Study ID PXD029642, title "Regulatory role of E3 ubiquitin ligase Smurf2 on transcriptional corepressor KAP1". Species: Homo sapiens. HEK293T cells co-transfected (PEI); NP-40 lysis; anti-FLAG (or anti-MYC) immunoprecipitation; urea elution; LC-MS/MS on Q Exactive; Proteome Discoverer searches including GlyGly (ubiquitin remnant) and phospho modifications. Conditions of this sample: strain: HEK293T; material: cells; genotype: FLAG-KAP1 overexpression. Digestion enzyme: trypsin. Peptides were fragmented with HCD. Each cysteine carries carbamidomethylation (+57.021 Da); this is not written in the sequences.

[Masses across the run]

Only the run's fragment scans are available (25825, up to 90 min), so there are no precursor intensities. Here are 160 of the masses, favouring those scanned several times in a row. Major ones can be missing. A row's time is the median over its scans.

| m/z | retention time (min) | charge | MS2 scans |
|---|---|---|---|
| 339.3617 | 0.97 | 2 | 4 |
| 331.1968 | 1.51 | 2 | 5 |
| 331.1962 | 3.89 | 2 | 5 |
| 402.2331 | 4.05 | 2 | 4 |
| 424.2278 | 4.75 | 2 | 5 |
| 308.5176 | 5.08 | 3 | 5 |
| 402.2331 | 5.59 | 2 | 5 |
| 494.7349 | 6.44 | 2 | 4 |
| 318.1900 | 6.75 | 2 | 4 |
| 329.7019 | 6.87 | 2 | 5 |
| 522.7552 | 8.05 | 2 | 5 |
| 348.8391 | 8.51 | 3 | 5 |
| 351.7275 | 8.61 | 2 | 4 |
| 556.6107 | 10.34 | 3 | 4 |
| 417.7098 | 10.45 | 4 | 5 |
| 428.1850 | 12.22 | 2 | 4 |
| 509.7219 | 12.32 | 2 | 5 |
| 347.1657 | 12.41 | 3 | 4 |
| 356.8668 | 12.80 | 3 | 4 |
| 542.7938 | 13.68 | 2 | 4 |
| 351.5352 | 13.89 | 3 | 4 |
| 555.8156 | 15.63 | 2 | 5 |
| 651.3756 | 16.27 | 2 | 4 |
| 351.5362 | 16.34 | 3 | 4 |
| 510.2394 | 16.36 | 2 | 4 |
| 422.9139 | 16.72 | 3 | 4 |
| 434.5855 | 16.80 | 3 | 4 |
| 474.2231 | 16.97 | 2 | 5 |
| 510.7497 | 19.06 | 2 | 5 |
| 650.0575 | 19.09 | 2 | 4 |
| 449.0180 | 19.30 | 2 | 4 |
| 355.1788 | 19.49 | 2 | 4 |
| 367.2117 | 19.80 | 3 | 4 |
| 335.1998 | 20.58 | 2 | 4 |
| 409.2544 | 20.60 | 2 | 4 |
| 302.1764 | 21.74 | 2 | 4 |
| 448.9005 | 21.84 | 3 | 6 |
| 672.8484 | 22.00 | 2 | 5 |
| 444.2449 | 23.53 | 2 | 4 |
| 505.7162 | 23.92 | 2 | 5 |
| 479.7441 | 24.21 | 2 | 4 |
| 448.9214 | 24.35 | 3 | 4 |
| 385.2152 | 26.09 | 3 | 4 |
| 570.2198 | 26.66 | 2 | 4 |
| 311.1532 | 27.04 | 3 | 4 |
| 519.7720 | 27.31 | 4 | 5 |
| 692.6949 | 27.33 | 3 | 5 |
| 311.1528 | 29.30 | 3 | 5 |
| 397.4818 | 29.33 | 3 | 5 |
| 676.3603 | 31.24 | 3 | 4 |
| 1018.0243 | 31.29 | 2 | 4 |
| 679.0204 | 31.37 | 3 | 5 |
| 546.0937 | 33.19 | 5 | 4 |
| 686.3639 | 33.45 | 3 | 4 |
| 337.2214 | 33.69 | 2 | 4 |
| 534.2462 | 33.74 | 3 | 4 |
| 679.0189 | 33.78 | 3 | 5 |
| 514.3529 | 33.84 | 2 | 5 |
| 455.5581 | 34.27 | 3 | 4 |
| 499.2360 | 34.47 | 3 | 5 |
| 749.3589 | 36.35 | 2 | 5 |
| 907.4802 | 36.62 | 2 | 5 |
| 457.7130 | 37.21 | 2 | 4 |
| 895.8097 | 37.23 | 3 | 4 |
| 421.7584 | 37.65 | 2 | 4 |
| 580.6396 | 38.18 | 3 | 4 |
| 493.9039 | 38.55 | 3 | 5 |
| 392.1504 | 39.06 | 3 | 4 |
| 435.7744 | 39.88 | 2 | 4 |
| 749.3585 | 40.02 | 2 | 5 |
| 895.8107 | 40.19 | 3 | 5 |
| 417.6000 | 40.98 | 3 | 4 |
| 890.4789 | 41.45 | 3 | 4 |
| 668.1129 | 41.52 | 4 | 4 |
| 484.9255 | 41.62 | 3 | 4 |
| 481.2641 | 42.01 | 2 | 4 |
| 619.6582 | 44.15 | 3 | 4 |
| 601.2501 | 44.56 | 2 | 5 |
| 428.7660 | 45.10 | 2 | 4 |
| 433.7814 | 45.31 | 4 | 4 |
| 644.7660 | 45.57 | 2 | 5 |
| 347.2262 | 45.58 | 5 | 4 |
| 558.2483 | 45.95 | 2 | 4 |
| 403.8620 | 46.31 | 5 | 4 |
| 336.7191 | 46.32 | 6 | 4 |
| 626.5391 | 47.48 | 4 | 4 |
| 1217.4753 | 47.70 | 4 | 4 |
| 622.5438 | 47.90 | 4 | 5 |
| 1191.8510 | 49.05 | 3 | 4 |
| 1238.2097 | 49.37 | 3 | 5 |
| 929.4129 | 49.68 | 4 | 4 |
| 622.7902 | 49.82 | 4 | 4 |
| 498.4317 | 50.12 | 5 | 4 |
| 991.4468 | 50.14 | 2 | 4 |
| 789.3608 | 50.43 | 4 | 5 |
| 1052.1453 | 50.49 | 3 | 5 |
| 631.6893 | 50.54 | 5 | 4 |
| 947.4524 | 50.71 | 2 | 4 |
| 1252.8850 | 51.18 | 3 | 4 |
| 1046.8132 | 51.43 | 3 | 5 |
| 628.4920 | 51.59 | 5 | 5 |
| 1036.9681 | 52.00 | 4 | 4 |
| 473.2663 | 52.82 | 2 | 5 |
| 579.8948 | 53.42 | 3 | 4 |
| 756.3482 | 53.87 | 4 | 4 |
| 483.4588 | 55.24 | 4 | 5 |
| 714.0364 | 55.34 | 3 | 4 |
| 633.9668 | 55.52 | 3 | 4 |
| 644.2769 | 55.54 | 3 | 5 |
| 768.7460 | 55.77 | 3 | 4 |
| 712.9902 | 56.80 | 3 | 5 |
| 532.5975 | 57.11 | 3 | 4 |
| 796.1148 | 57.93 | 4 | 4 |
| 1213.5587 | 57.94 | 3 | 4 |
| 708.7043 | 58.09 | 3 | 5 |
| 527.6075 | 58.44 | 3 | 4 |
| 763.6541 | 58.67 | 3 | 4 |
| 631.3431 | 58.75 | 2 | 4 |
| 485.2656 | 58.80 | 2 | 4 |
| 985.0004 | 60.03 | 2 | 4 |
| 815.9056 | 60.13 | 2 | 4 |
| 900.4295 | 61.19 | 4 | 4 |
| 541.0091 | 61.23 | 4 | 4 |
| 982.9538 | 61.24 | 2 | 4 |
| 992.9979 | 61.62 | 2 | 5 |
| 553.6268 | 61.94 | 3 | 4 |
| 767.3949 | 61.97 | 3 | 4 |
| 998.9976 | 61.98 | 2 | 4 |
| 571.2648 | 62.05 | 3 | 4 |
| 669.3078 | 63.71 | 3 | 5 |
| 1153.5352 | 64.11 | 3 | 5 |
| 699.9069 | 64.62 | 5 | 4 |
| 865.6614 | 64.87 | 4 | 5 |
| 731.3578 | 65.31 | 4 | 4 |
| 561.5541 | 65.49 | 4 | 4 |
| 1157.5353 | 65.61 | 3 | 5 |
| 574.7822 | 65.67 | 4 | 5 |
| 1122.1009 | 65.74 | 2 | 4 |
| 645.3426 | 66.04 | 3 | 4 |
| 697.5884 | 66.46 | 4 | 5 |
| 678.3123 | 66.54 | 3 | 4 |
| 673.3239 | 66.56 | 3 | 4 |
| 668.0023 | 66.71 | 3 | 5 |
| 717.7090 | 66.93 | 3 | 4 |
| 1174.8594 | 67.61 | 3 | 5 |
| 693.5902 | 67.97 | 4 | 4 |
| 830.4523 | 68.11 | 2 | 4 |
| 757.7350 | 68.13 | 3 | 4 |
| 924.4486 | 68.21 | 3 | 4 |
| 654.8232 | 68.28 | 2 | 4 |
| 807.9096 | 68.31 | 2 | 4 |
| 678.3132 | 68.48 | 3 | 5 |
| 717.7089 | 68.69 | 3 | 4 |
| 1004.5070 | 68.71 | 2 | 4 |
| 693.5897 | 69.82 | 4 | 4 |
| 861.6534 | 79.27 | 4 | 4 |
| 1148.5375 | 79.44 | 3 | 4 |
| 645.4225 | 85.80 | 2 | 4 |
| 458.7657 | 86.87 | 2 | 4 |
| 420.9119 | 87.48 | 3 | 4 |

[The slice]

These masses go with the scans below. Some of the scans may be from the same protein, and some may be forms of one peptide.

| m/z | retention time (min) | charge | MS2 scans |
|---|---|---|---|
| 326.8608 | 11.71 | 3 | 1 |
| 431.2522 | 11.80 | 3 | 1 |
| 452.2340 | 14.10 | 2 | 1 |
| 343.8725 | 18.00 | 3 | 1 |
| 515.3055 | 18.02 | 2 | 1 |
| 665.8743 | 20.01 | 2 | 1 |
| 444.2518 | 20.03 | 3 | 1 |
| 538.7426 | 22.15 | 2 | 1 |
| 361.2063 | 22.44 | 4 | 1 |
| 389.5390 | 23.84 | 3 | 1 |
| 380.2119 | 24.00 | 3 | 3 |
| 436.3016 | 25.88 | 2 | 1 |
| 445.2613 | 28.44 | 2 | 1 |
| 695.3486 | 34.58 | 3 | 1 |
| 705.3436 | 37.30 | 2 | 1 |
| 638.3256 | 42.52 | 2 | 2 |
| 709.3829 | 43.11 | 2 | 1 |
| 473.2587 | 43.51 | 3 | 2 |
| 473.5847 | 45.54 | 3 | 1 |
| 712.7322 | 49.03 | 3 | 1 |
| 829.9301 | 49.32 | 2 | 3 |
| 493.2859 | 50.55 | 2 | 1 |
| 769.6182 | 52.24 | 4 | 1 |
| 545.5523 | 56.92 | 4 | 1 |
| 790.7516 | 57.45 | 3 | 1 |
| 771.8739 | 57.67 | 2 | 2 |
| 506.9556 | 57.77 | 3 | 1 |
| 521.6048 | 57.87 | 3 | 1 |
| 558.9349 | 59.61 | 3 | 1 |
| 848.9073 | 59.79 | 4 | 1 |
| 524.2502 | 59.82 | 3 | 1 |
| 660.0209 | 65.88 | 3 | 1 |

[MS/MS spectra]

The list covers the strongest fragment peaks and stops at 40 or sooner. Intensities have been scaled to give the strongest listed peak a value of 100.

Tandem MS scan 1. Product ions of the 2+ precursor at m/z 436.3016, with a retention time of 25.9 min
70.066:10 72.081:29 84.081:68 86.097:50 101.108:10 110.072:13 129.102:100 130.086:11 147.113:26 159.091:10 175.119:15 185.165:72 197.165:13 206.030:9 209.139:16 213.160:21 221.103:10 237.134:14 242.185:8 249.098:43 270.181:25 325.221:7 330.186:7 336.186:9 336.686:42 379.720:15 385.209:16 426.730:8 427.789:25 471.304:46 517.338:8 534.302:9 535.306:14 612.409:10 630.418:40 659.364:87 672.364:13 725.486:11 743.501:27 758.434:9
Explained peaks:
m/z 129.102: y1-H2O
m/z 84.081: immonium K-NH3
m/z 86.097: immonium L/I
m/z 630.418: y6
m/z 743.501: y7
m/z 147.113: y1
m/z 427.789: precursor-NH3++
m/z 130.086: y1-NH3
m/z 725.486: b7
m/z 101.108: a1
m/z 612.409: b6
m/z 242.185: b2
m/z 517.338: y5
Candidate: KLLSLGLK
Estimated probability: 70%
Other candidates: KLLASLVK (5%); KLLKIEK (5%); KLK[Formyl]TLLK (5%)

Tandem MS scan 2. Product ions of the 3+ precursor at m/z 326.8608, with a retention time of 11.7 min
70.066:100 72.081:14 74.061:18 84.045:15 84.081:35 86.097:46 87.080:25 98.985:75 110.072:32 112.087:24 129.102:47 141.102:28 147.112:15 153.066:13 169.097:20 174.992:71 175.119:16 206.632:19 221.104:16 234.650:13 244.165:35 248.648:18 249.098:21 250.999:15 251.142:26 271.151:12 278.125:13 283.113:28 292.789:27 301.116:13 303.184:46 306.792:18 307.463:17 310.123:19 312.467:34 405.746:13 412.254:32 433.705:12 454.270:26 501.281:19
Explained peaks:
m/z 70.066: immonium P
m/z 129.102: y1-H2O
m/z 303.184: y9+++
m/z 244.165: y2
m/z 84.081: immonium K-NH3
m/z 412.254: y4
m/z 141.102: a2
m/z 454.270: y9++
m/z 169.097: b2
m/z 206.632: y4++
m/z 74.061: y1++
m/z 248.648: b5++
m/z 84.045: immonium Q-NH3
m/z 147.112: y1
m/z 405.746: y8++
Candidate: APAQKAPAPK
Estimated probability: 90%
From: Large ribosomal subunit protein eL14 (RPL14, P50914)

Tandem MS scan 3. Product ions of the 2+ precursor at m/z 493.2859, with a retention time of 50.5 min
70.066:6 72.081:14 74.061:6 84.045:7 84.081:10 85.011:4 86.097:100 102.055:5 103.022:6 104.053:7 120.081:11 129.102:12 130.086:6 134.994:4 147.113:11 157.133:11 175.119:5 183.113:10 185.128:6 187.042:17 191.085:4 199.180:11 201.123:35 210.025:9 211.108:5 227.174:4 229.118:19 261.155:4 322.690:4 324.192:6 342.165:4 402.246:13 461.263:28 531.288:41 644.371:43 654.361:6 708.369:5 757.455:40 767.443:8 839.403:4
Explained peaks:
m/z 86.097: immonium L/I
m/z 644.371: y5
m/z 531.288: y4
m/z 757.455: y6
m/z 201.123: a2
m/z 229.118: b2
m/z 72.081: immonium V
m/z 402.246: y3
m/z 199.180: int. LL-CO
m/z 84.045: immonium E-H2O
m/z 324.192: b3-H2O
m/z 102.055: a1
m/z 175.119: y1
m/z 211.108: b2-H2O
m/z 322.690: y5++
m/z 227.174: int. LL
Candidate: EVLLENLR
Estimated probability: 98%
From: Zinc finger protein 483 (ZNF483, Q8TF39) (or a close relative)

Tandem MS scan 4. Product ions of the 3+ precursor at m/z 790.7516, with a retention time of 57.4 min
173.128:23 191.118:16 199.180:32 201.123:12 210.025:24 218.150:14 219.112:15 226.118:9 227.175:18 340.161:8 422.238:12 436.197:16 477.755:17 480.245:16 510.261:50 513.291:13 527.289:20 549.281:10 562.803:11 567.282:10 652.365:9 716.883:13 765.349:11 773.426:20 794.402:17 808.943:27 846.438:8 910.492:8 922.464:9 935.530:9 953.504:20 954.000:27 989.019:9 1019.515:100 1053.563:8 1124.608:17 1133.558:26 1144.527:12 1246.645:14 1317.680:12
Explained peaks:
m/z 1019.515: y9
m/z 510.261: y9++
m/z 199.180: a2
m/z 1133.558: y10
m/z 527.289: b10++
m/z 227.175: b2
m/z 477.755: b9++
m/z 1124.608: b11
m/z 794.402: y7
m/z 480.245: y4
m/z 218.150: y2
m/z 1246.645: y11
m/z 1317.680: y12
m/z 201.123: y2-NH3
m/z 562.803: b11++
m/z 567.282: y10++
m/z 922.464: y8
m/z 226.118: int. PQ
m/z 1053.563: b10
m/z 340.161: int. NPQ
Candidate: LIGDAAK[Carbamyl]NQVALNPQNTVFDAK
Estimated probability: 25%
From: Heat shock 70 kDa protein 1A (HSPA1A, P0DMV8), if the peptide is right

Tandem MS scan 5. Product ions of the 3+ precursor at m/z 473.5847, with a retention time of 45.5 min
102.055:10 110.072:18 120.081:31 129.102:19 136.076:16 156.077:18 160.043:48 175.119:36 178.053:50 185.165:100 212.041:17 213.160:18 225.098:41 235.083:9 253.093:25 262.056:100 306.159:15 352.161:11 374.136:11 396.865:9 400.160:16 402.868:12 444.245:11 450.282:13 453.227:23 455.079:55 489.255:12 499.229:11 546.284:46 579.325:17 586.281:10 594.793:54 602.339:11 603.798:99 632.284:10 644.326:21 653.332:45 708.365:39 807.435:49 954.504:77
Explained peaks:
m/z 185.165: a2
m/z 603.798: y9++
m/z 954.504: y7
m/z 594.793: y9-H2O++
m/z 807.435: y6
m/z 546.284: y8++
m/z 653.332: y10++
m/z 225.098: int. N[Deamidated]H-CO
m/z 708.365: y5
m/z 175.119: y1
m/z 120.081: immonium F
m/z 253.093: int. N[Deamidated]H
m/z 644.326: y10-H2O++
m/z 213.160: b2
m/z 110.072: immonium H
m/z 579.325: y4
m/z 400.160: int. N[Deamidated]HF
m/z 450.282: y3
m/z 402.868: y9+++
m/z 352.161: int. VN[Deamidated]H
m/z 499.229: int. VN[Deamidated]HF
m/z 102.055: immonium E
Candidate: LVN[Deamidated]HFVEEFKR
Estimated probability: 99%
From: Heat shock 70 kDa protein 1A (HSPA1A, P0DMV8)

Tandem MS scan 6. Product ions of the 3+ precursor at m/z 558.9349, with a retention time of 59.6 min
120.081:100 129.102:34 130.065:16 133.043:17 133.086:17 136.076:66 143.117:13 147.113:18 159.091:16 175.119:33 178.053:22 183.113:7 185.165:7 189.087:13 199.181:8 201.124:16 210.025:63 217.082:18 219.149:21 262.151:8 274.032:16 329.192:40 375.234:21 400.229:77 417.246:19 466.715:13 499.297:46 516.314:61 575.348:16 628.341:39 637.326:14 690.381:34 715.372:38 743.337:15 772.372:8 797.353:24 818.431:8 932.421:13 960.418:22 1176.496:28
Explained peaks:
m/z 120.081: immonium F
m/z 400.229: y4
m/z 136.076: immonium Y
m/z 499.297: y5
m/z 329.192: y3
m/z 628.341: y6
m/z 715.372: y7
m/z 175.119: y1
m/z 1176.496: b8
m/z 797.353: b5
m/z 960.418: b6
m/z 217.082: int. SE
m/z 133.043: immonium C(cam)
m/z 159.091: immonium W
m/z 637.326: b4
m/z 189.087: int. SE-CO
m/z 932.421: a6
Candidate: FRWFCYSEVAGPR
Estimated probability: 99%
From: Zinc finger protein 483 (ZNF483, Q8TF39)

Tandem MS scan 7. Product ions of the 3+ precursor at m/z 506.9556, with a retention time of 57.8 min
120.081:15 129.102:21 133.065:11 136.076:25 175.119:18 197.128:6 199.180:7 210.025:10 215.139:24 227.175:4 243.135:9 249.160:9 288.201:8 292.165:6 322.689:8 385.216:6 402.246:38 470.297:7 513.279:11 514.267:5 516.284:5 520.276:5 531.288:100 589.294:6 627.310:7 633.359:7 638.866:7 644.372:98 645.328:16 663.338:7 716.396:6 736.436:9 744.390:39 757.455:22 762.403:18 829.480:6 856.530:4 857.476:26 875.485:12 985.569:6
Against scan 3, the neutral mass is about 533.29 Da heavier. The peaks in common include that scan's y1, y3, y4, y5, y5++ and y6. Shifted by that mass: that scan's b2 to 762.403 (b6 here).
Explained peaks:
m/z 531.288: y4
m/z 644.372: y5
m/z 744.390: b6-H2O
m/z 402.246: y3
m/z 857.476: b7-H2O
m/z 136.076: immonium Y
m/z 215.139: a2
m/z 757.455: y6
m/z 175.119: y1
m/z 762.403: b6
m/z 645.328: b5-H2O
m/z 875.485: b7
m/z 513.279: y4-H2O
m/z 243.135: b2
m/z 322.689: y5++
m/z 288.201: y2
m/z 663.338: b5
m/z 470.297: int. KEVL
m/z 199.180: int. LL-CO
m/z 638.866: y10++
m/z 985.569: y8
m/z 292.165: int. YK
m/z 385.216: y3-NH3
m/z 514.267: y4-NH3
m/z 516.284: b4-H2O
m/z 520.276: int. YKEV
m/z 856.530: y7
m/z 227.175: int. LL
Candidate: ELYKEVLLENLR
Estimated probability: 99%
From: Zinc finger protein 483 (ZNF483, Q8TF39)

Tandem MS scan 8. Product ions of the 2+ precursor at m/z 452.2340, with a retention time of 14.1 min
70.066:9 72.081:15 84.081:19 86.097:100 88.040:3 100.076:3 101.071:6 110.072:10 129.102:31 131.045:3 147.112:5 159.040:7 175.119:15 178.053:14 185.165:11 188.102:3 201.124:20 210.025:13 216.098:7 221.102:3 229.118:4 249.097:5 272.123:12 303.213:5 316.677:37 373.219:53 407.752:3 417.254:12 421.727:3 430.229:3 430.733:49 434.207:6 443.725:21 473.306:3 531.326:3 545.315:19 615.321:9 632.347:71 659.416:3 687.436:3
Explained peaks:
m/z 86.097: immonium L/I
m/z 632.347: y5
m/z 373.219: y6++
m/z 316.677: y5++
m/z 443.725: precursor-NH3++
m/z 201.124: int. IS
m/z 84.081: immonium K-NH3
m/z 545.315: y4
m/z 175.119: y1
m/z 417.254: y3
m/z 272.123: b2
m/z 615.321: y5-NH3
m/z 216.098: int. SQ
m/z 159.040: b1
m/z 101.071: immonium Q
m/z 303.213: y2
m/z 131.045: a1
m/z 88.040: immonium D
m/z 188.102: int. SQ-CO
Candidate: [Carbamyl]-DISQNKR
Estimated probability: 85%
From: Heat shock 70 kDa protein 1A (HSPA1A, P0DMV8) (or a close relative)

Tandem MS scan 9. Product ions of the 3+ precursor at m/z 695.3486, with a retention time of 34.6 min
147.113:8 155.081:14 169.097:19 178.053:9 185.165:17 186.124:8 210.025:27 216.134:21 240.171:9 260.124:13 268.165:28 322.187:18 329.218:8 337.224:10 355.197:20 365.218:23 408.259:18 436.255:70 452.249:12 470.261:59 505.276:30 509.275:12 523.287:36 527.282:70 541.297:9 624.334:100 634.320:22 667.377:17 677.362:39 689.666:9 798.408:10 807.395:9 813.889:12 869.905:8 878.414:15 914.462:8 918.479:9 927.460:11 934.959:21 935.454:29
Explained peaks:
m/z 935.454: y16++ isotope
m/z 216.134: b2
m/z 934.959: y16++
m/z 878.414: y15++
m/z 813.889: y14++
m/z 927.460: y8
m/z 798.408: y7
m/z 689.666: precursor-NH3+++
m/z 147.113: y1
m/z 329.218: b3
m/z 869.905: y15-NH3++
Candidate: SKIEGEKEQQEGYFGQVK
Estimated probability: 90%
From: Zinc finger protein 14 homolog (ZFP14, Q9HCL3)

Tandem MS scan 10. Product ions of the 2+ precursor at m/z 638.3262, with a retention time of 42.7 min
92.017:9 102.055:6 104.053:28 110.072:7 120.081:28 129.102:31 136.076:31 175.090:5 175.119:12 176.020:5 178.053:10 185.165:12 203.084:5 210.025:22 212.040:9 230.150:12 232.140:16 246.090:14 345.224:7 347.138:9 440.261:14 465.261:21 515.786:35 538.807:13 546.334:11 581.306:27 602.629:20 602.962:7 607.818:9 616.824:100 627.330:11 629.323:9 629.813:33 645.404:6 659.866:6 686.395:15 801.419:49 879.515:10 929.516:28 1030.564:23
Explained peaks:
m/z 801.419: y7
m/z 515.786: y9++
m/z 629.813: precursor-NH3++
m/z 929.516: y8
m/z 104.053: immonium M
m/z 581.306: y10++
m/z 1030.564: y9
m/z 465.261: y8++
m/z 232.140: y2
m/z 686.395: y6
m/z 246.090: b2
m/z 175.119: y1
m/z 230.150: int. TK
m/z 347.138: b3
m/z 629.323: precursor-H2O++
m/z 345.224: y3
Candidate: [Carbamyl]-AMTKDNNLLGR
Estimated probability: 85%
From: Heat shock 70 kDa protein 1A (HSPA1A, P0DMV8) (or a close relative)

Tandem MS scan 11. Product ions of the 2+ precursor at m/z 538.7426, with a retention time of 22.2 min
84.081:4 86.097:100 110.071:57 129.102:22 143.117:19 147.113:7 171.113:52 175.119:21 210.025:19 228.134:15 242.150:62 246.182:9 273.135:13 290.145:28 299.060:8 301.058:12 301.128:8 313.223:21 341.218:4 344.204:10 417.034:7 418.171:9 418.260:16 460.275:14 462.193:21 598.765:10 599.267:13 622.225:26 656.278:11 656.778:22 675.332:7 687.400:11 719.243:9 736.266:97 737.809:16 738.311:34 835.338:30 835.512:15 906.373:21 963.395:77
Explained peaks:
m/z 86.097: immonium L/I
m/z 736.266: y6
m/z 963.395: y9
m/z 242.150: b3
m/z 171.113: b2
m/z 835.338: y7
m/z 290.145: y2
m/z 622.225: y5
m/z 462.193: y4
m/z 313.223: a4
m/z 175.119: y1
m/z 906.373: y8
m/z 143.117: a2
m/z 228.134: int. GAV
m/z 719.243: y6-NH3
m/z 418.171: y7++
m/z 341.218: b4
Candidate: IGAVNCGDDR
Estimated probability: 99%
From: DnaJ homolog subfamily C member 10 (DNAJC10, Q8IXB1)

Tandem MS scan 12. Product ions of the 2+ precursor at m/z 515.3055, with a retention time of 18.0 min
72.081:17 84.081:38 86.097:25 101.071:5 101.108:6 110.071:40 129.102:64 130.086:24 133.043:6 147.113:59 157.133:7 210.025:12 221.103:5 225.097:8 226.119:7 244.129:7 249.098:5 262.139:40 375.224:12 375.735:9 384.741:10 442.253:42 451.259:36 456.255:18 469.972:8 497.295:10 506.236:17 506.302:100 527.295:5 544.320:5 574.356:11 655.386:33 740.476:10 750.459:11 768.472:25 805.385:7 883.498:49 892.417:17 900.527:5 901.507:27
Explained peaks:
m/z 506.302: precursor-H2O++
m/z 129.102: y1-H2O
m/z 147.113: y1
m/z 883.498: b8
m/z 442.253: b8++
m/z 262.139: y2
m/z 84.081: immonium K-NH3
m/z 655.386: b6
m/z 768.472: b7
m/z 86.097: immonium L/I
m/z 130.086: y1-NH3
m/z 456.255: b4
m/z 375.224: y3
m/z 750.459: b7-H2O
m/z 574.356: y5
m/z 384.741: b7++
m/z 740.476: a7
m/z 375.735: b7-H2O++
m/z 244.129: y2-H2O
m/z 157.133: a2
m/z 101.108: immonium K
m/z 527.295: b5
Candidate: ALRDAKLDK
Estimated probability: 99%
From: Heat shock 70 kDa protein 1A (HSPA1A, P0DMV8) (or a close relative)

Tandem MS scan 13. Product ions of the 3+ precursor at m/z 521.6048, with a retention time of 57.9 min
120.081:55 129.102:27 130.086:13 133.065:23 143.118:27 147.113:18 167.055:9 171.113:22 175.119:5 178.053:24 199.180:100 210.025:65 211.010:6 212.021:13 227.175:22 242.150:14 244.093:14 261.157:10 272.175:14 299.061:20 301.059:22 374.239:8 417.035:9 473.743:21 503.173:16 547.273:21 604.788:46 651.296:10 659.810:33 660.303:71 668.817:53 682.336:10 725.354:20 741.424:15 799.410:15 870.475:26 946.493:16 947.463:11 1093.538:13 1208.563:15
Explained peaks:
m/z 199.180: a2
m/z 660.303: y11-NH3++
m/z 120.081: immonium F
m/z 668.817: y11++
m/z 604.788: y10++
m/z 659.810: y11-H2O++
m/z 129.102: y1-H2O
m/z 227.175: b2
m/z 547.273: y9++
m/z 473.743: y8++
m/z 725.354: y12++
m/z 147.113: y1
m/z 799.410: y7
m/z 1208.563: y10
m/z 244.093: int. QD
m/z 242.150: int. LQ
m/z 1093.538: y9
m/z 130.086: y1-NH3
m/z 261.157: y2
m/z 374.239: y3
Candidate: LLQDFFN[Ammonia-loss]GRDLNK
Estimated probability: 70%
From: Heat shock 70 kDa protein 1A (HSPA1A, P0DMV8), if the peptide is right

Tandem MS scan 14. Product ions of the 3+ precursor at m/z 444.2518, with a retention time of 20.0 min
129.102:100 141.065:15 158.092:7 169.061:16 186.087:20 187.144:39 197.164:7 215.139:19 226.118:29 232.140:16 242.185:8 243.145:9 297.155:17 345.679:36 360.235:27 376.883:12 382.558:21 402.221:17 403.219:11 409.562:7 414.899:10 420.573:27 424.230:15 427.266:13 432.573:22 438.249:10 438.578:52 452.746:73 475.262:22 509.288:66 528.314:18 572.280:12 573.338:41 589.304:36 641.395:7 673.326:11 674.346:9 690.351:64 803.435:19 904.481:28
Explained peaks:
m/z 452.746: y8++
m/z 509.288: y9++
m/z 690.351: y6
m/z 438.578: precursor-NH3+++
m/z 573.338: y10++
m/z 187.144: int. IT-CO
m/z 589.304: y5
m/z 345.679: y6++
m/z 904.481: y8
m/z 420.573: y11+++
m/z 360.235: y3
m/z 475.262: y4
m/z 382.558: y10+++
m/z 186.087: b2
m/z 803.435: y7
m/z 215.139: int. IT
m/z 528.314: b5
m/z 297.155: b3-NH3
m/z 402.221: y7++
m/z 169.061: b2-NH3
m/z 232.140: y2
m/z 427.266: b4
m/z 572.280: y5-NH3
m/z 673.326: y6-NH3
m/z 438.249: precursor-H2O+++
m/z 243.145: int. NK
m/z 242.185: int. KI
m/z 158.092: a2
m/z 641.395: b6
Candidate: ANKITITNDKGR
Estimated probability: 99%
From: Heat shock 70 kDa protein 1A (HSPA1A, P0DMV8) (or a close relative)

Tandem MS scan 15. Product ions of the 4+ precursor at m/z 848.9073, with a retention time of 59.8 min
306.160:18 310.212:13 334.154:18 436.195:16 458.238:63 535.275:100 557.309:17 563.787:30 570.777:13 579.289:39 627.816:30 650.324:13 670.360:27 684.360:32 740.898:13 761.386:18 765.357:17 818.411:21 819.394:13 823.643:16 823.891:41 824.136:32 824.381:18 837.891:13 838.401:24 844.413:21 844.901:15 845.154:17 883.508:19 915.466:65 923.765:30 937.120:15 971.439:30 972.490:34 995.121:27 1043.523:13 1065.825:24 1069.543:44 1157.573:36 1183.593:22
Explained peaks: -
Candidate: unknown

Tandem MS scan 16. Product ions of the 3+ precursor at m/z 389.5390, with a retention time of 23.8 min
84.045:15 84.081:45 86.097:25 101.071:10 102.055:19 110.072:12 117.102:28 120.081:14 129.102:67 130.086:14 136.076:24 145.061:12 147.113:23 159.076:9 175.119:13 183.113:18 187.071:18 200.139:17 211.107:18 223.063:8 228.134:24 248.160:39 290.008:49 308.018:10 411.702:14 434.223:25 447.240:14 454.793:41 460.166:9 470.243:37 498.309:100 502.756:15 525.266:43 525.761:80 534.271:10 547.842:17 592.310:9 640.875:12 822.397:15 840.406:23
Explained peaks:
m/z 525.761: y9-NH3++
m/z 129.102: y1-H2O
m/z 84.081: immonium K-NH3
m/z 525.266: y9-H2O++
m/z 248.160: y2
m/z 470.243: y8++
m/z 434.223: y4
m/z 228.134: b2
m/z 136.076: immonium Y
m/z 147.113: y1
m/z 840.406: y7
m/z 102.055: immonium E
m/z 187.071: int. GE
m/z 211.107: b2-NH3
m/z 200.139: a2
m/z 84.045: immonium E-H2O
m/z 822.397: y7-H2O
m/z 411.702: y7-H2O++
m/z 130.086: y1-NH3
m/z 534.271: y9++
m/z 101.071: immonium Q
m/z 159.076: int. GE-CO
Candidate: VQVS[Formyl]YKGETK
Estimated probability: 85%
From: Heat shock 70 kDa protein 1A (HSPA1A, P0DMV8)

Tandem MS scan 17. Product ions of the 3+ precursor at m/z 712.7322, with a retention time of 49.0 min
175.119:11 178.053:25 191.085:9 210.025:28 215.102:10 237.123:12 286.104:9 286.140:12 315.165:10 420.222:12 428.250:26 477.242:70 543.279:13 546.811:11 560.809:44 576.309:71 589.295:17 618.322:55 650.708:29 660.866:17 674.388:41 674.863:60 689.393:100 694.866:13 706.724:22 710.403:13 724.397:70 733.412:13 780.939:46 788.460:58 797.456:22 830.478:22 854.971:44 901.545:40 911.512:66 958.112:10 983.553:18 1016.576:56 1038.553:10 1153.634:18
Explained peaks:
m/z 689.393: y7
m/z 576.309: y6
m/z 724.397: b13++
m/z 477.242: y5
m/z 911.512: y17++
m/z 674.863: b12++
m/z 788.460: y8
m/z 1016.576: y10
m/z 618.322: b11++
m/z 780.939: b14++
m/z 854.971: y16++
m/z 560.809: b10++
m/z 674.388: y19+++
m/z 901.545: y9
m/z 650.708: y18+++
m/z 428.250: b4
m/z 830.478: b15++
m/z 706.724: precursor-H2O+++
m/z 797.456: y15++
m/z 1153.634: y11
m/z 983.553: b9
m/z 543.279: b5
m/z 733.412: y14++
m/z 420.222: y4
m/z 175.119: y1
m/z 315.165: b3
Candidate: DAKLDKAQIHDLVLVGGSTR
Estimated probability: 99%
From: Heat shock 70 kDa protein 1A (HSPA1A, P0DMV8)

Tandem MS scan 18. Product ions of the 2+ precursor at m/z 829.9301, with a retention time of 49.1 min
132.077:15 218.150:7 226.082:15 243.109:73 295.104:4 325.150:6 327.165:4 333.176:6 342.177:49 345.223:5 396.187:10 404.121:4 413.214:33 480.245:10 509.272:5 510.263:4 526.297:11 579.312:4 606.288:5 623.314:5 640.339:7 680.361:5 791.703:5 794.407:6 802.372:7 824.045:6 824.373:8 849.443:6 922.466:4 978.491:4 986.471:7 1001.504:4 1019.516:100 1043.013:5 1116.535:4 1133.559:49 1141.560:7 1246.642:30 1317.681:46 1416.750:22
Explained peaks:
m/z 1019.516: y9
m/z 243.109: b2
m/z 1133.559: y10
m/z 342.177: b3
m/z 1317.681: y12
m/z 413.214: b4
m/z 1246.642: y11
m/z 1416.750: y13
m/z 226.082: b2-NH3
m/z 526.297: b5
m/z 480.245: y4
m/z 396.187: b4-NH3
m/z 218.150: y2
m/z 640.339: b6
m/z 794.407: y7
m/z 333.176: y3
m/z 325.150: b3-NH3
m/z 680.361: y6
m/z 623.314: b6-NH3
m/z 509.272: b5-NH3
m/z 579.312: y5
m/z 510.263: y9++
m/z 1116.535: y10-NH3
m/z 922.466: y8
m/z 1001.504: y9-H2O
Candidate: NQVALNPQNTVFDAK
Estimated probability: 99%
From: Heat shock 70 kDa protein 1A (HSPA1A, P0DMV8)

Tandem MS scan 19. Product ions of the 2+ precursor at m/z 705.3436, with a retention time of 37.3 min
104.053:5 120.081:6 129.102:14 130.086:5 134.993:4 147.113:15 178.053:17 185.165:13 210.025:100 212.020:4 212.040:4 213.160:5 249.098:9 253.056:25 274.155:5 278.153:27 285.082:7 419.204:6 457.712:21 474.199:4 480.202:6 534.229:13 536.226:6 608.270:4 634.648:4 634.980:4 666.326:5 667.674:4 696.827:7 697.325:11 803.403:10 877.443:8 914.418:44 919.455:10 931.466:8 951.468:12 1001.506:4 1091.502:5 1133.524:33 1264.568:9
Explained peaks:
m/z 278.153: y2
m/z 147.113: y1
m/z 129.102: y1-H2O
m/z 697.325: precursor-NH3++ isotope
m/z 919.455: y8
m/z 696.827: precursor-NH3++
m/z 120.081: immonium F
m/z 130.086: y1-NH3
m/z 104.053: immonium M
m/z 1091.502: y10
m/z 608.270: y5
m/z 474.199: b4-NH3
Candidate: [Carbamyl]-KFGDP[Oxidation]VVQSDMK
Estimated probability: 25%
Other candidates: K[Carbamyl]FGDPVVQSDM[Oxidation]K (10%)
From: Heat shock 70 kDa protein 1A (HSPA1A, P0DMV8), if the peptide is right

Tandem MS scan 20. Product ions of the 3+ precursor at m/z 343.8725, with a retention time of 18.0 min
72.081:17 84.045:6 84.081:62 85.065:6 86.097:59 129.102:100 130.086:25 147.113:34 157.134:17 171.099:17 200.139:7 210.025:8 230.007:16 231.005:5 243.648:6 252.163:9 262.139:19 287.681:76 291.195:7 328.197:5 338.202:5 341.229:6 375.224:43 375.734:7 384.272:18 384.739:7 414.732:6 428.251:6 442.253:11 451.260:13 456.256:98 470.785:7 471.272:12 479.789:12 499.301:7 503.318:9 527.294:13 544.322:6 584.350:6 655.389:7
Same neutral mass as scan 12, in a different charge state and at about the same time. Recurring here: that scan's b4, b5, b6, b7++, b8++, y1, y2 and y3.
Explained peaks:
m/z 129.102: y1-H2O
m/z 456.256: b4
m/z 287.681: y5++
m/z 84.081: immonium K-NH3
m/z 86.097: immonium L/I
m/z 375.224: y3
m/z 147.113: y1
m/z 130.086: y1-NH3
m/z 262.139: y2
m/z 157.134: a2
m/z 527.294: b5
m/z 471.272: y8-NH3++
m/z 479.789: y8++
m/z 442.253: b8++
m/z 503.318: y4
m/z 252.163: y4++
m/z 655.389: b6
m/z 384.739: b7++
m/z 375.734: b7-H2O++
m/z 200.139: int. AK
m/z 499.301: a5
m/z 470.785: y8-H2O++
m/z 414.732: y7-NH3++
m/z 341.229: b3
m/z 243.648: y4-NH3++
m/z 428.251: int. DAKL
m/z 328.197: b6++
Candidate: ALRDAKLDK
Estimated probability: 99%
From: Heat shock 70 kDa protein 1A (HSPA1A, P0DMV8) (or a close relative)

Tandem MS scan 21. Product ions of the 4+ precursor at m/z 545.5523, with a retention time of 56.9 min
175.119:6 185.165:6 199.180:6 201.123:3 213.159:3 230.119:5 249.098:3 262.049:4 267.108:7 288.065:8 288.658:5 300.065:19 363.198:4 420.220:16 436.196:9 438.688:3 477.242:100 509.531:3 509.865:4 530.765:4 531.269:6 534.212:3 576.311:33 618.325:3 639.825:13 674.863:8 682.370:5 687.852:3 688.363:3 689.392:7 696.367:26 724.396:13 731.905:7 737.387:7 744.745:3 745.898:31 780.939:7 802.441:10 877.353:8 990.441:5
Explained peaks:
m/z 477.242: y5
m/z 576.311: y6
m/z 745.898: b13++
m/z 696.367: b12++
m/z 420.220: y4
m/z 639.825: b11++
m/z 724.396: y14-H2O++
m/z 802.441: b14++
m/z 689.392: y7
m/z 737.387: b13-NH3++
m/z 175.119: y1
m/z 185.165: int. LV-CO
m/z 288.658: y6++
m/z 230.119: y5-H2O++
m/z 363.198: y3
m/z 687.852: b12-NH3++
m/z 213.159: int. LV
Candidate: DAK[Carbamyl]LDKAQIHDLVLVGGSTR
Estimated probability: 20%
Other candidates: [Carbamyl]-DAKLDKAQIHDLVLVGGSTR (10%); DAKLDK[Carbamyl]AQIHDLVLVGGSTR (10%)
From: Heat shock 70 kDa protein 1A (HSPA1A, P0DMV8), if the peptide is right

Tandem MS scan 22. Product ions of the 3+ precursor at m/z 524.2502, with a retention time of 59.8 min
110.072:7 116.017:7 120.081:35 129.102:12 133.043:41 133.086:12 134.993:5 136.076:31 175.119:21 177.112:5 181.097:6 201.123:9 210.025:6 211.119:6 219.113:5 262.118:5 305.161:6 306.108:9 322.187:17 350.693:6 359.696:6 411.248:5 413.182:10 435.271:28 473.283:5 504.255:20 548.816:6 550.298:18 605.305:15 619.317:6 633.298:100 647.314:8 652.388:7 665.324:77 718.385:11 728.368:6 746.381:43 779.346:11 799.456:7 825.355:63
Explained peaks:
m/z 633.298: b5
m/z 665.324: y5
m/z 825.355: y6
m/z 746.381: b6
m/z 133.043: immonium C(cam)
m/z 120.081: immonium F
m/z 435.271: y3
m/z 175.119: y1
m/z 504.255: b4
m/z 550.298: y4
m/z 322.187: y2
m/z 605.305: a5
m/z 718.385: a6
m/z 413.182: y6++
m/z 647.314: y5-H2O
m/z 728.368: b6-H2O
m/z 211.119: b2-NH3
m/z 305.161: y2-NH3
Candidate: ARFEELCS[Formyl]DLFR
Estimated probability: 90%
From: Heat shock 70 kDa protein 1A (HSPA1A, P0DMV8) (or a close relative)

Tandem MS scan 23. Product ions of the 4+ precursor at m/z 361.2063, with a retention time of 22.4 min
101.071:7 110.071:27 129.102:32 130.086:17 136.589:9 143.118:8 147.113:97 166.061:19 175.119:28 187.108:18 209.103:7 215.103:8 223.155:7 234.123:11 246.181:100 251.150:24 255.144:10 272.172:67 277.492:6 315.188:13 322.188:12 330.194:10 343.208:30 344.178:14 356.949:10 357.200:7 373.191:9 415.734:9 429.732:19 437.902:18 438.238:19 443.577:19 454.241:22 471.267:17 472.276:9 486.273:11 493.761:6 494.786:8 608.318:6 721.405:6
Explained peaks:
m/z 272.172: y2
m/z 343.208: y3
m/z 175.119: y1
m/z 110.071: immonium H
m/z 251.150: b2
m/z 454.241: y4-NH3
m/z 443.577: y12+++
m/z 429.732: b8++
m/z 471.267: y4
m/z 322.188: b3
m/z 486.273: b9++
m/z 255.144: y2-NH3
m/z 356.949: precursor-NH3++++
m/z 136.589: y2++
m/z 101.071: immonium Q
m/z 209.103: int. HA
m/z 223.155: a2
m/z 357.200: precursor-NH3++++ isotope
m/z 721.405: precursor++
Candidate: IHAVKDHGLQAPR
Estimated probability: 99%
From: Isoform 2 of Myc-associated zinc finger protein (MAZ, P56270-2)

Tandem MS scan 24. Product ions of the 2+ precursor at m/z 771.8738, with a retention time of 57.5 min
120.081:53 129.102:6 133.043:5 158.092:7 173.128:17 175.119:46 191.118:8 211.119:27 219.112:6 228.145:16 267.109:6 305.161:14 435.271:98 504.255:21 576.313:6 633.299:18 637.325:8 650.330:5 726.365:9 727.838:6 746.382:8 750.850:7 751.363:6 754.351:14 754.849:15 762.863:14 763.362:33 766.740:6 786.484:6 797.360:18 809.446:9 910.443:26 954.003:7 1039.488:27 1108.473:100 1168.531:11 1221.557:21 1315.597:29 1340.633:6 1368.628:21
Against scan 22, this peptide measures about 28.00 Da lighter. Recurring here: that scan's b4, b5, b6, y1 and y3. Moved by the same mass: scan 22's y5 to 637.325, y6 to 797.360.
Explained peaks:
m/z 1108.473: b9
m/z 435.271: y3
m/z 120.081: immonium F
m/z 175.119: y1
m/z 763.362: precursor-NH3++
m/z 1315.597: y10
m/z 1039.488: y8
m/z 211.119: b2-NH3
m/z 910.443: y7
m/z 1368.628: b11
m/z 1221.557: b10
m/z 504.255: b4
m/z 797.360: y6
m/z 633.299: b5
m/z 228.145: b2
m/z 762.863: precursor-H2O++
m/z 305.161: y2-NH3
m/z 1168.531: y9
m/z 637.325: y5
m/z 746.382: b6
m/z 158.092: y1-NH3
m/z 727.838: y11-NH3++
m/z 1340.633: a11
m/z 133.043: immonium C(cam)
Candidate: ARFEELCSDLFR
Estimated probability: 99%
From: Heat shock 70 kDa protein 1A (HSPA1A, P0DMV8) (or a close relative)

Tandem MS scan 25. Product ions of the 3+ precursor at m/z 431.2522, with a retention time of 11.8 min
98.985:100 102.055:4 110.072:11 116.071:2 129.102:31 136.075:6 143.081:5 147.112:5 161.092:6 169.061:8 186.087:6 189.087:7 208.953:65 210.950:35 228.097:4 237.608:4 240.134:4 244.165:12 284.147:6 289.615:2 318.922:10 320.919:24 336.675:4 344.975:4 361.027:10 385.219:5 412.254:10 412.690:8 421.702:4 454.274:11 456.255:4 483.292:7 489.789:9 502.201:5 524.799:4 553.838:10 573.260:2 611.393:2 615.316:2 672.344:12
Relative to scan 2, this peptide measures about 313.17 Da heavier. The peaks in common include scan 2's y1, y2, y4 and y9++.
Explained peaks:
m/z 129.102: y1-H2O
m/z 244.165: y2
m/z 454.274: y9++
m/z 412.254: y4
m/z 553.838: y11++
m/z 489.789: y10++
m/z 169.061: b2-NH3
m/z 483.292: y5
m/z 186.087: b2
m/z 385.219: b4
m/z 147.112: y1
m/z 524.799: b11++
m/z 611.393: y6
Candidate: GQKAPAQKAPAPK
Estimated probability: 99%
From: Large ribosomal subunit protein eL14 (RPL14, P50914)

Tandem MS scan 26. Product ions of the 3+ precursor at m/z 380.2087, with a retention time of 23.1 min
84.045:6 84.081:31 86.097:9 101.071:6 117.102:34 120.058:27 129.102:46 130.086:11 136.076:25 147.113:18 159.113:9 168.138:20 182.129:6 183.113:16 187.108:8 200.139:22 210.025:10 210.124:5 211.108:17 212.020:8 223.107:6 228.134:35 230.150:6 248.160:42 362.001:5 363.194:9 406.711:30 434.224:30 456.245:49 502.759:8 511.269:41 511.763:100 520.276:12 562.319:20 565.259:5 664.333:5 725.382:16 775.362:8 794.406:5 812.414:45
Against scan 16, this peptide measures about 27.99 Da lighter. The peaks in common include scan 16's b2, y1, y2 and y4. Moved by the same mass, divided by the ion's charge: scan 16's y7 to 812.414, y8++ to 456.245, y9++ to 520.276.
Explained peaks:
m/z 511.763: y9-NH3++
m/z 456.245: y8++
m/z 129.102: y1-H2O
m/z 812.414: y7
m/z 248.160: y2
m/z 511.269: y9-H2O++
m/z 228.134: b2
m/z 84.081: immonium K-NH3
m/z 406.711: y7++
m/z 434.224: y4
m/z 136.076: immonium Y
m/z 200.139: a2
m/z 562.319: y5
m/z 147.113: y1
m/z 211.108: b2-NH3
m/z 725.382: y6
m/z 520.276: y9++
m/z 130.086: y1-NH3
m/z 363.194: y6++
m/z 159.113: int. VS-CO
m/z 187.108: int. VS
m/z 230.150: y2-H2O
m/z 101.071: immonium Q
m/z 84.045: immonium E-H2O
m/z 794.406: y7-H2O
m/z 210.124: b2-H2O
Candidate: VQVSYKGETK
Estimated probability: 99%
From: Heat shock 70 kDa protein 1A (HSPA1A, P0DMV8)

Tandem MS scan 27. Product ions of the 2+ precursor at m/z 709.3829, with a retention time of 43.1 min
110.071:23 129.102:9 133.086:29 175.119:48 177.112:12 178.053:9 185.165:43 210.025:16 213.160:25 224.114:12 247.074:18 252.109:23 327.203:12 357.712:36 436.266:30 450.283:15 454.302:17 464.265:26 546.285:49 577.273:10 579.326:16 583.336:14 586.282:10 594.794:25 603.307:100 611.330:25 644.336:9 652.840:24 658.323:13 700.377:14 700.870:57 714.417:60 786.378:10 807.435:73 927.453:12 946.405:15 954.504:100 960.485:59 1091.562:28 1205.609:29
Relative to scan 5, the neutral mass is about 0.98 Da lighter. Recurring here: scan 5's b2, y1, y3, y4, y6, y7 and y8++. Moved by the same mass, divided by the ion's charge: that scan's y9++ to 603.307, y10++ to 652.840.
Explained peaks:
m/z 954.504: y7
m/z 603.307: y9++
m/z 807.435: y6
m/z 700.870: precursor-NH3++
m/z 546.285: y8++
m/z 175.119: y1
m/z 185.165: a2
m/z 436.266: a4
m/z 1205.609: y9
m/z 1091.562: y8
m/z 464.265: b4
m/z 594.794: y9-NH3++
m/z 611.330: b5
m/z 213.160: b2
m/z 652.840: y10++
m/z 252.109: int. NH
m/z 110.071: immonium H
m/z 579.326: y4
m/z 450.283: y3
m/z 583.336: a5
m/z 700.377: precursor-H2O++
m/z 224.114: int. NH-CO
m/z 327.203: b3
Candidate: LVNHFVEEFKR
Estimated probability: 99%
From: Heat shock 70 kDa protein 1A (HSPA1A, P0DMV8)

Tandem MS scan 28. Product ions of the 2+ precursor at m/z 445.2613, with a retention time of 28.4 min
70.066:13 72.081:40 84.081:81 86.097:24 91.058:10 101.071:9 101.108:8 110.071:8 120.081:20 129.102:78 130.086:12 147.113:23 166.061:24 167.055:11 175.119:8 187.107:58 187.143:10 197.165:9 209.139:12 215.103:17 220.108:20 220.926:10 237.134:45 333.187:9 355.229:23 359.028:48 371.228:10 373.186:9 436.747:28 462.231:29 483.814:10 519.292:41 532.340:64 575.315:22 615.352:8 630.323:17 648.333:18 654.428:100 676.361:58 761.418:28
Explained peaks:
m/z 84.081: immonium K-NH3
m/z 129.102: y1-H2O
m/z 519.292: y4
m/z 436.747: precursor-NH3++
m/z 761.418: y6
m/z 86.097: immonium L/I
m/z 147.113: y1
m/z 120.081: immonium F
m/z 648.333: y5
m/z 630.323: y5-H2O
m/z 70.066: immonium P
m/z 130.086: y1-NH3
m/z 371.228: b3
m/z 101.071: immonium Q
m/z 373.186: int. PFQ
m/z 615.352: b5
m/z 101.108: a1
Candidate: KLEPFQK
Estimated probability: 99%
From: Zinc finger protein 483 (ZNF483, Q8TF39)
Apparently also in the isolation window: DVTLEASR, 2+, precursor 445.73. Ions: y1 175.119, b2 215.103, y3 333.187, y4 462.231, y5 575.315, y6 676.361

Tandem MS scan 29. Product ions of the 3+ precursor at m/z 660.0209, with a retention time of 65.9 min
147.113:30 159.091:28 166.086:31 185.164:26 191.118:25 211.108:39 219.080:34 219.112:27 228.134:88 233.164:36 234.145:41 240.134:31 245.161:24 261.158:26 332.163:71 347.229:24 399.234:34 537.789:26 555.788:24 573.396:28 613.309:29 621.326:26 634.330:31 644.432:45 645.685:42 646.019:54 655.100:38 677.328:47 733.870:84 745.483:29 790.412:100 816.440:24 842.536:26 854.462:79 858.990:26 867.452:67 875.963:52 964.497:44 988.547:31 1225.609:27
Explained peaks:
m/z 790.412: y13++
m/z 228.134: b2
m/z 733.870: y12++
m/z 867.452: y14-NH3++
m/z 875.963: y14++
m/z 677.328: y11++
m/z 211.108: b2-NH3
m/z 399.234: b3
m/z 147.113: y1
m/z 613.309: y10++
m/z 1225.609: y10
m/z 261.158: y2
m/z 191.118: b3-H2O++
m/z 555.788: y9++
m/z 816.440: y7
Candidate: VQK[Carbamyl]LLQDFFNGRDLNK
Estimated probability: 90%
From: Heat shock 70 kDa protein 1A (HSPA1A, P0DMV8)

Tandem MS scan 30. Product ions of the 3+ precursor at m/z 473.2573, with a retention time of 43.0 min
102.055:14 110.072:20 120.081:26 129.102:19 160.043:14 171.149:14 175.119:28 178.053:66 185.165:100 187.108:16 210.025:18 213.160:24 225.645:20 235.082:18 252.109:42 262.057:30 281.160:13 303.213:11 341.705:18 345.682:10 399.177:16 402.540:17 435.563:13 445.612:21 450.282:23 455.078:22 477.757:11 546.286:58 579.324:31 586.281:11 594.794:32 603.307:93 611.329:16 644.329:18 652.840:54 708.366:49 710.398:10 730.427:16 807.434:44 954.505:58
The same neutral mass as scan 27, at another charge and at about the same time. The peaks in common include scan 27's y1, y3, y4, y6, y7, y8++, y9++ and y10++.
Explained peaks:
m/z 185.165: a2
m/z 603.307: y9++
m/z 546.286: y8++
m/z 954.505: y7
m/z 652.840: y10++
m/z 708.366: y5
m/z 807.434: y6
m/z 252.109: int. NH
m/z 594.794: y9-NH3++
m/z 579.324: y4
m/z 175.119: y1
m/z 120.081: immonium F
m/z 213.160: b2
m/z 450.282: y3
m/z 110.072: immonium H
m/z 225.645: y3++
m/z 644.329: y10-NH3++
m/z 402.540: y9+++
m/z 399.177: int. NHF
m/z 611.329: b5
m/z 102.055: immonium E
m/z 281.160: y4-H2O++
m/z 435.563: y10+++
m/z 303.213: y2
m/z 477.757: y7++
m/z 710.398: b6
m/z 345.682: y5-H2O++
Candidate: LVNHFVEEFKR
Estimated probability: 99%
From: Heat shock 70 kDa protein 1A (HSPA1A, P0DMV8)

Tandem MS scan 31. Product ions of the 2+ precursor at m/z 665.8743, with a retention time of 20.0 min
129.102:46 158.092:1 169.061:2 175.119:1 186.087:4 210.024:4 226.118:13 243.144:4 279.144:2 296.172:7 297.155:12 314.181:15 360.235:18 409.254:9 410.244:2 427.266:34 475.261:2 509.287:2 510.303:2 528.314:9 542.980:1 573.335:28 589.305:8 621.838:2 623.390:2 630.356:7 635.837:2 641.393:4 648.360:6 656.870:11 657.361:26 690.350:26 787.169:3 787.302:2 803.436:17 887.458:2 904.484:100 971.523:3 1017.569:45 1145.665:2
Same neutral mass as scan 14, at another charge and at about the same time. Shared peaks include scan 14's y3, y4, y5, y6, y7, y8, y9++ and y10++.
Explained peaks:
m/z 904.484: y8
m/z 1017.569: y9
m/z 427.266: b4
m/z 573.335: y10++
m/z 657.361: precursor-NH3++
m/z 690.350: y6
m/z 360.235: y3
m/z 803.436: y7
m/z 314.181: b3
m/z 297.155: b3-NH3
m/z 656.870: precursor-H2O++
m/z 528.314: b5
m/z 409.254: b4-H2O
m/z 589.305: y5
m/z 296.172: b3-H2O
m/z 630.356: y11++
m/z 186.087: b2
m/z 243.144: int. NK
m/z 641.393: b6
m/z 971.523: b9
m/z 623.390: b6-H2O
m/z 410.244: b4-NH3
m/z 1145.665: y10
m/z 509.287: y9++
m/z 169.061: b2-NH3
m/z 621.838: y11-NH3++
m/z 475.261: y4
m/z 510.303: b5-H2O
m/z 887.458: y8-NH3
m/z 175.119: y1
m/z 158.092: a2
Candidate: ANKITITNDKGR
Estimated probability: 99%
From: Heat shock 70 kDa protein 1A (HSPA1A, P0DMV8) (or a close relative)

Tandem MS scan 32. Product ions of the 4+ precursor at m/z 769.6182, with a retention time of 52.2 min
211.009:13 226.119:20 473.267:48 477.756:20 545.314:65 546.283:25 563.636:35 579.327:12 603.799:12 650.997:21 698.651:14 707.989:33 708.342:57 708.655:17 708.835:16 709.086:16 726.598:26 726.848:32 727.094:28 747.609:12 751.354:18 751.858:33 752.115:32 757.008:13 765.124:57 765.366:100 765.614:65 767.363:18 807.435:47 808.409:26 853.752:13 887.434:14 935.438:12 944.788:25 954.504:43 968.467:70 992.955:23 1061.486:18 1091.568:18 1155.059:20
Relative to scan 5, the neutral mass is about 1656.71 Da heavier. Shared peaks include that scan's y4, y6, y7, y8++ and y9++.
Explained peaks:
m/z 765.366: precursor-NH3++++
m/z 968.467: y25+++
m/z 765.614: precursor-NH3++++ isotope
m/z 765.124: precursor-H2O++++
m/z 807.435: y6
m/z 954.504: y7
m/z 563.636: y13+++
m/z 707.989: b20+++
m/z 751.858: y26++++
m/z 726.848: y25++++ isotope
m/z 752.115: y26++++ isotope
m/z 727.094: y25++++ 2nd isotope
m/z 726.598: y25++++
m/z 944.788: y24+++
m/z 546.283: y8++
m/z 992.955: b19++
m/z 650.997: y15+++
m/z 1155.059: y19++
m/z 226.119: b3-H2O
m/z 477.756: y7++
m/z 767.363: b8
m/z 751.354: y18+++
m/z 1061.486: b20++
m/z 1091.568: y8
m/z 709.086: y24++++ isotope
m/z 708.835: y24++++
m/z 887.434: y22+++
m/z 853.752: y21+++
m/z 757.008: b21+++
m/z 603.799: y9++
m/z 579.327: y4
m/z 935.438: b18++
Candidate: ATAGDTHLGGEDFDNRLVN[Deamidated]HFVEEFKR
Estimated probability: 98%
From: Heat shock 70 kDa protein 1A (HSPA1A, P0DMV8)

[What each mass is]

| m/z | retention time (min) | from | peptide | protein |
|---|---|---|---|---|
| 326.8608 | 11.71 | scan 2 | APAQKAPAPK | RPL14 |
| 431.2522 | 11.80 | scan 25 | GQKAPAQKAPAPK | RPL14 |
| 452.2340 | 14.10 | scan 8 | [Carbamyl]-DISQNKR | HSPA1A (or a close relative) |
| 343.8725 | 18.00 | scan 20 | ALRDAKLDK | HSPA1A (or a close relative) |
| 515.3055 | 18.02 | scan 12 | ALRDAKLDK | HSPA1A (or a close relative) |
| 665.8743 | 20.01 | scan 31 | ANKITITNDKGR | HSPA1A (or a close relative) |
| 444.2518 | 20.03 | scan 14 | ANKITITNDKGR | HSPA1A (or a close relative) |
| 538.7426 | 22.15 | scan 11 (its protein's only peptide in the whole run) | IGAVNCGDDR | DNAJC10 (rests on one peptide) |
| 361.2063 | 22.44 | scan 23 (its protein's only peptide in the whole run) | IHAVKDHGLQAPR | MAZ (rests on one peptide) |
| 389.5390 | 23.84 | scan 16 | VQVS[Formyl]YKGETK | HSPA1A |
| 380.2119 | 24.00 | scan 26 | VQVSYKGETK | HSPA1A |
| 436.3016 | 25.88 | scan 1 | KLLSLGLK (uncertain) | - |
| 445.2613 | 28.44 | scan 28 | KLEPFQK | ZNF483 |
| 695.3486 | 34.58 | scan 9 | SKIEGEKEQQEGYFGQVK | ZFP14 |
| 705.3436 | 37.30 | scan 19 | [Carbamyl]-KFGDP[Oxidation]VVQSDMK (only a guess) | HSPA1A, if the peptide is right |
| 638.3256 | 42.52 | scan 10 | [Carbamyl]-AMTKDNNLLGR | HSPA1A (or a close relative) |
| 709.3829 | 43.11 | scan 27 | LVNHFVEEFKR | HSPA1A |
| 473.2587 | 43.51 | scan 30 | LVNHFVEEFKR | HSPA1A |
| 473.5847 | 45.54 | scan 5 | LVN[Deamidated]HFVEEFKR | HSPA1A |
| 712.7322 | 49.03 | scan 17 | DAKLDKAQIHDLVLVGGSTR | HSPA1A |
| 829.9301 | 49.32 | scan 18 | NQVALNPQNTVFDAK | HSPA1A |
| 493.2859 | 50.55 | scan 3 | EVLLENLR | ZNF483 (or a close relative) |
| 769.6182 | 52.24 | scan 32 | ATAGDTHLGGEDFDNRLVN[Deamidated]HFVEEFKR | HSPA1A |
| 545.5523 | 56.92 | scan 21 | DAK[Carbamyl]LDKAQIHDLVLVGGSTR (only a guess) | HSPA1A, if the peptide is right |
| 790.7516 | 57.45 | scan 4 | LIGDAAK[Carbamyl]NQVALNPQNTVFDAK (only a guess) | HSPA1A, if the peptide is right |
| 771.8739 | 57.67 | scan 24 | ARFEELCSDLFR | HSPA1A (or a close relative) |
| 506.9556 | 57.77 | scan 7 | ELYKEVLLENLR | ZNF483 |
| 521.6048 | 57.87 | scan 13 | LLQDFFN[Ammonia-loss]GRDLNK (uncertain) | HSPA1A, if the peptide is right |
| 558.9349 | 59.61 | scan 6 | FRWFCYSEVAGPR | ZNF483 |
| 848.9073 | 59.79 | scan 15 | unknown | - |
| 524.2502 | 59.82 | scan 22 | ARFEELCS[Formyl]DLFR | HSPA1A (or a close relative) |
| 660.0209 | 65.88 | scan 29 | VQK[Carbamyl]LLQDFFNGRDLNK | HSPA1A |

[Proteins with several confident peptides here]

- Scans 2 and 25: 2 peptides of Large ribosomal subunit protein eL14 (RPL14, P50914). These scans cover residues 197-209 of its 215 residues.
- Scans 3, 6, 7 and 28: 4 peptides of Zinc finger protein 483 (ZNF483, Q8TF39). These scans cover residues 55-67 and 186-204 of its 744 residues. 1 of the peptides could also come from a close relative.
- Scans 5, 8, 10, 12, 14, 16, 17, 18, 20, 22, 24, 26, 27, 29, 30, 31 and 32: 11 peptides of Heat shock 70 kDa protein 1A (HSPA1A, P0DMV8). These scans cover residues 57-71, 103-112, 221-247, 252-258, 300-311, 320-342, 346-361, 448-458 and 498-509 of its 641 residues. 5 of the peptides could also come from a close relative. Scans 4, 13, 19 and 21 may belong here too.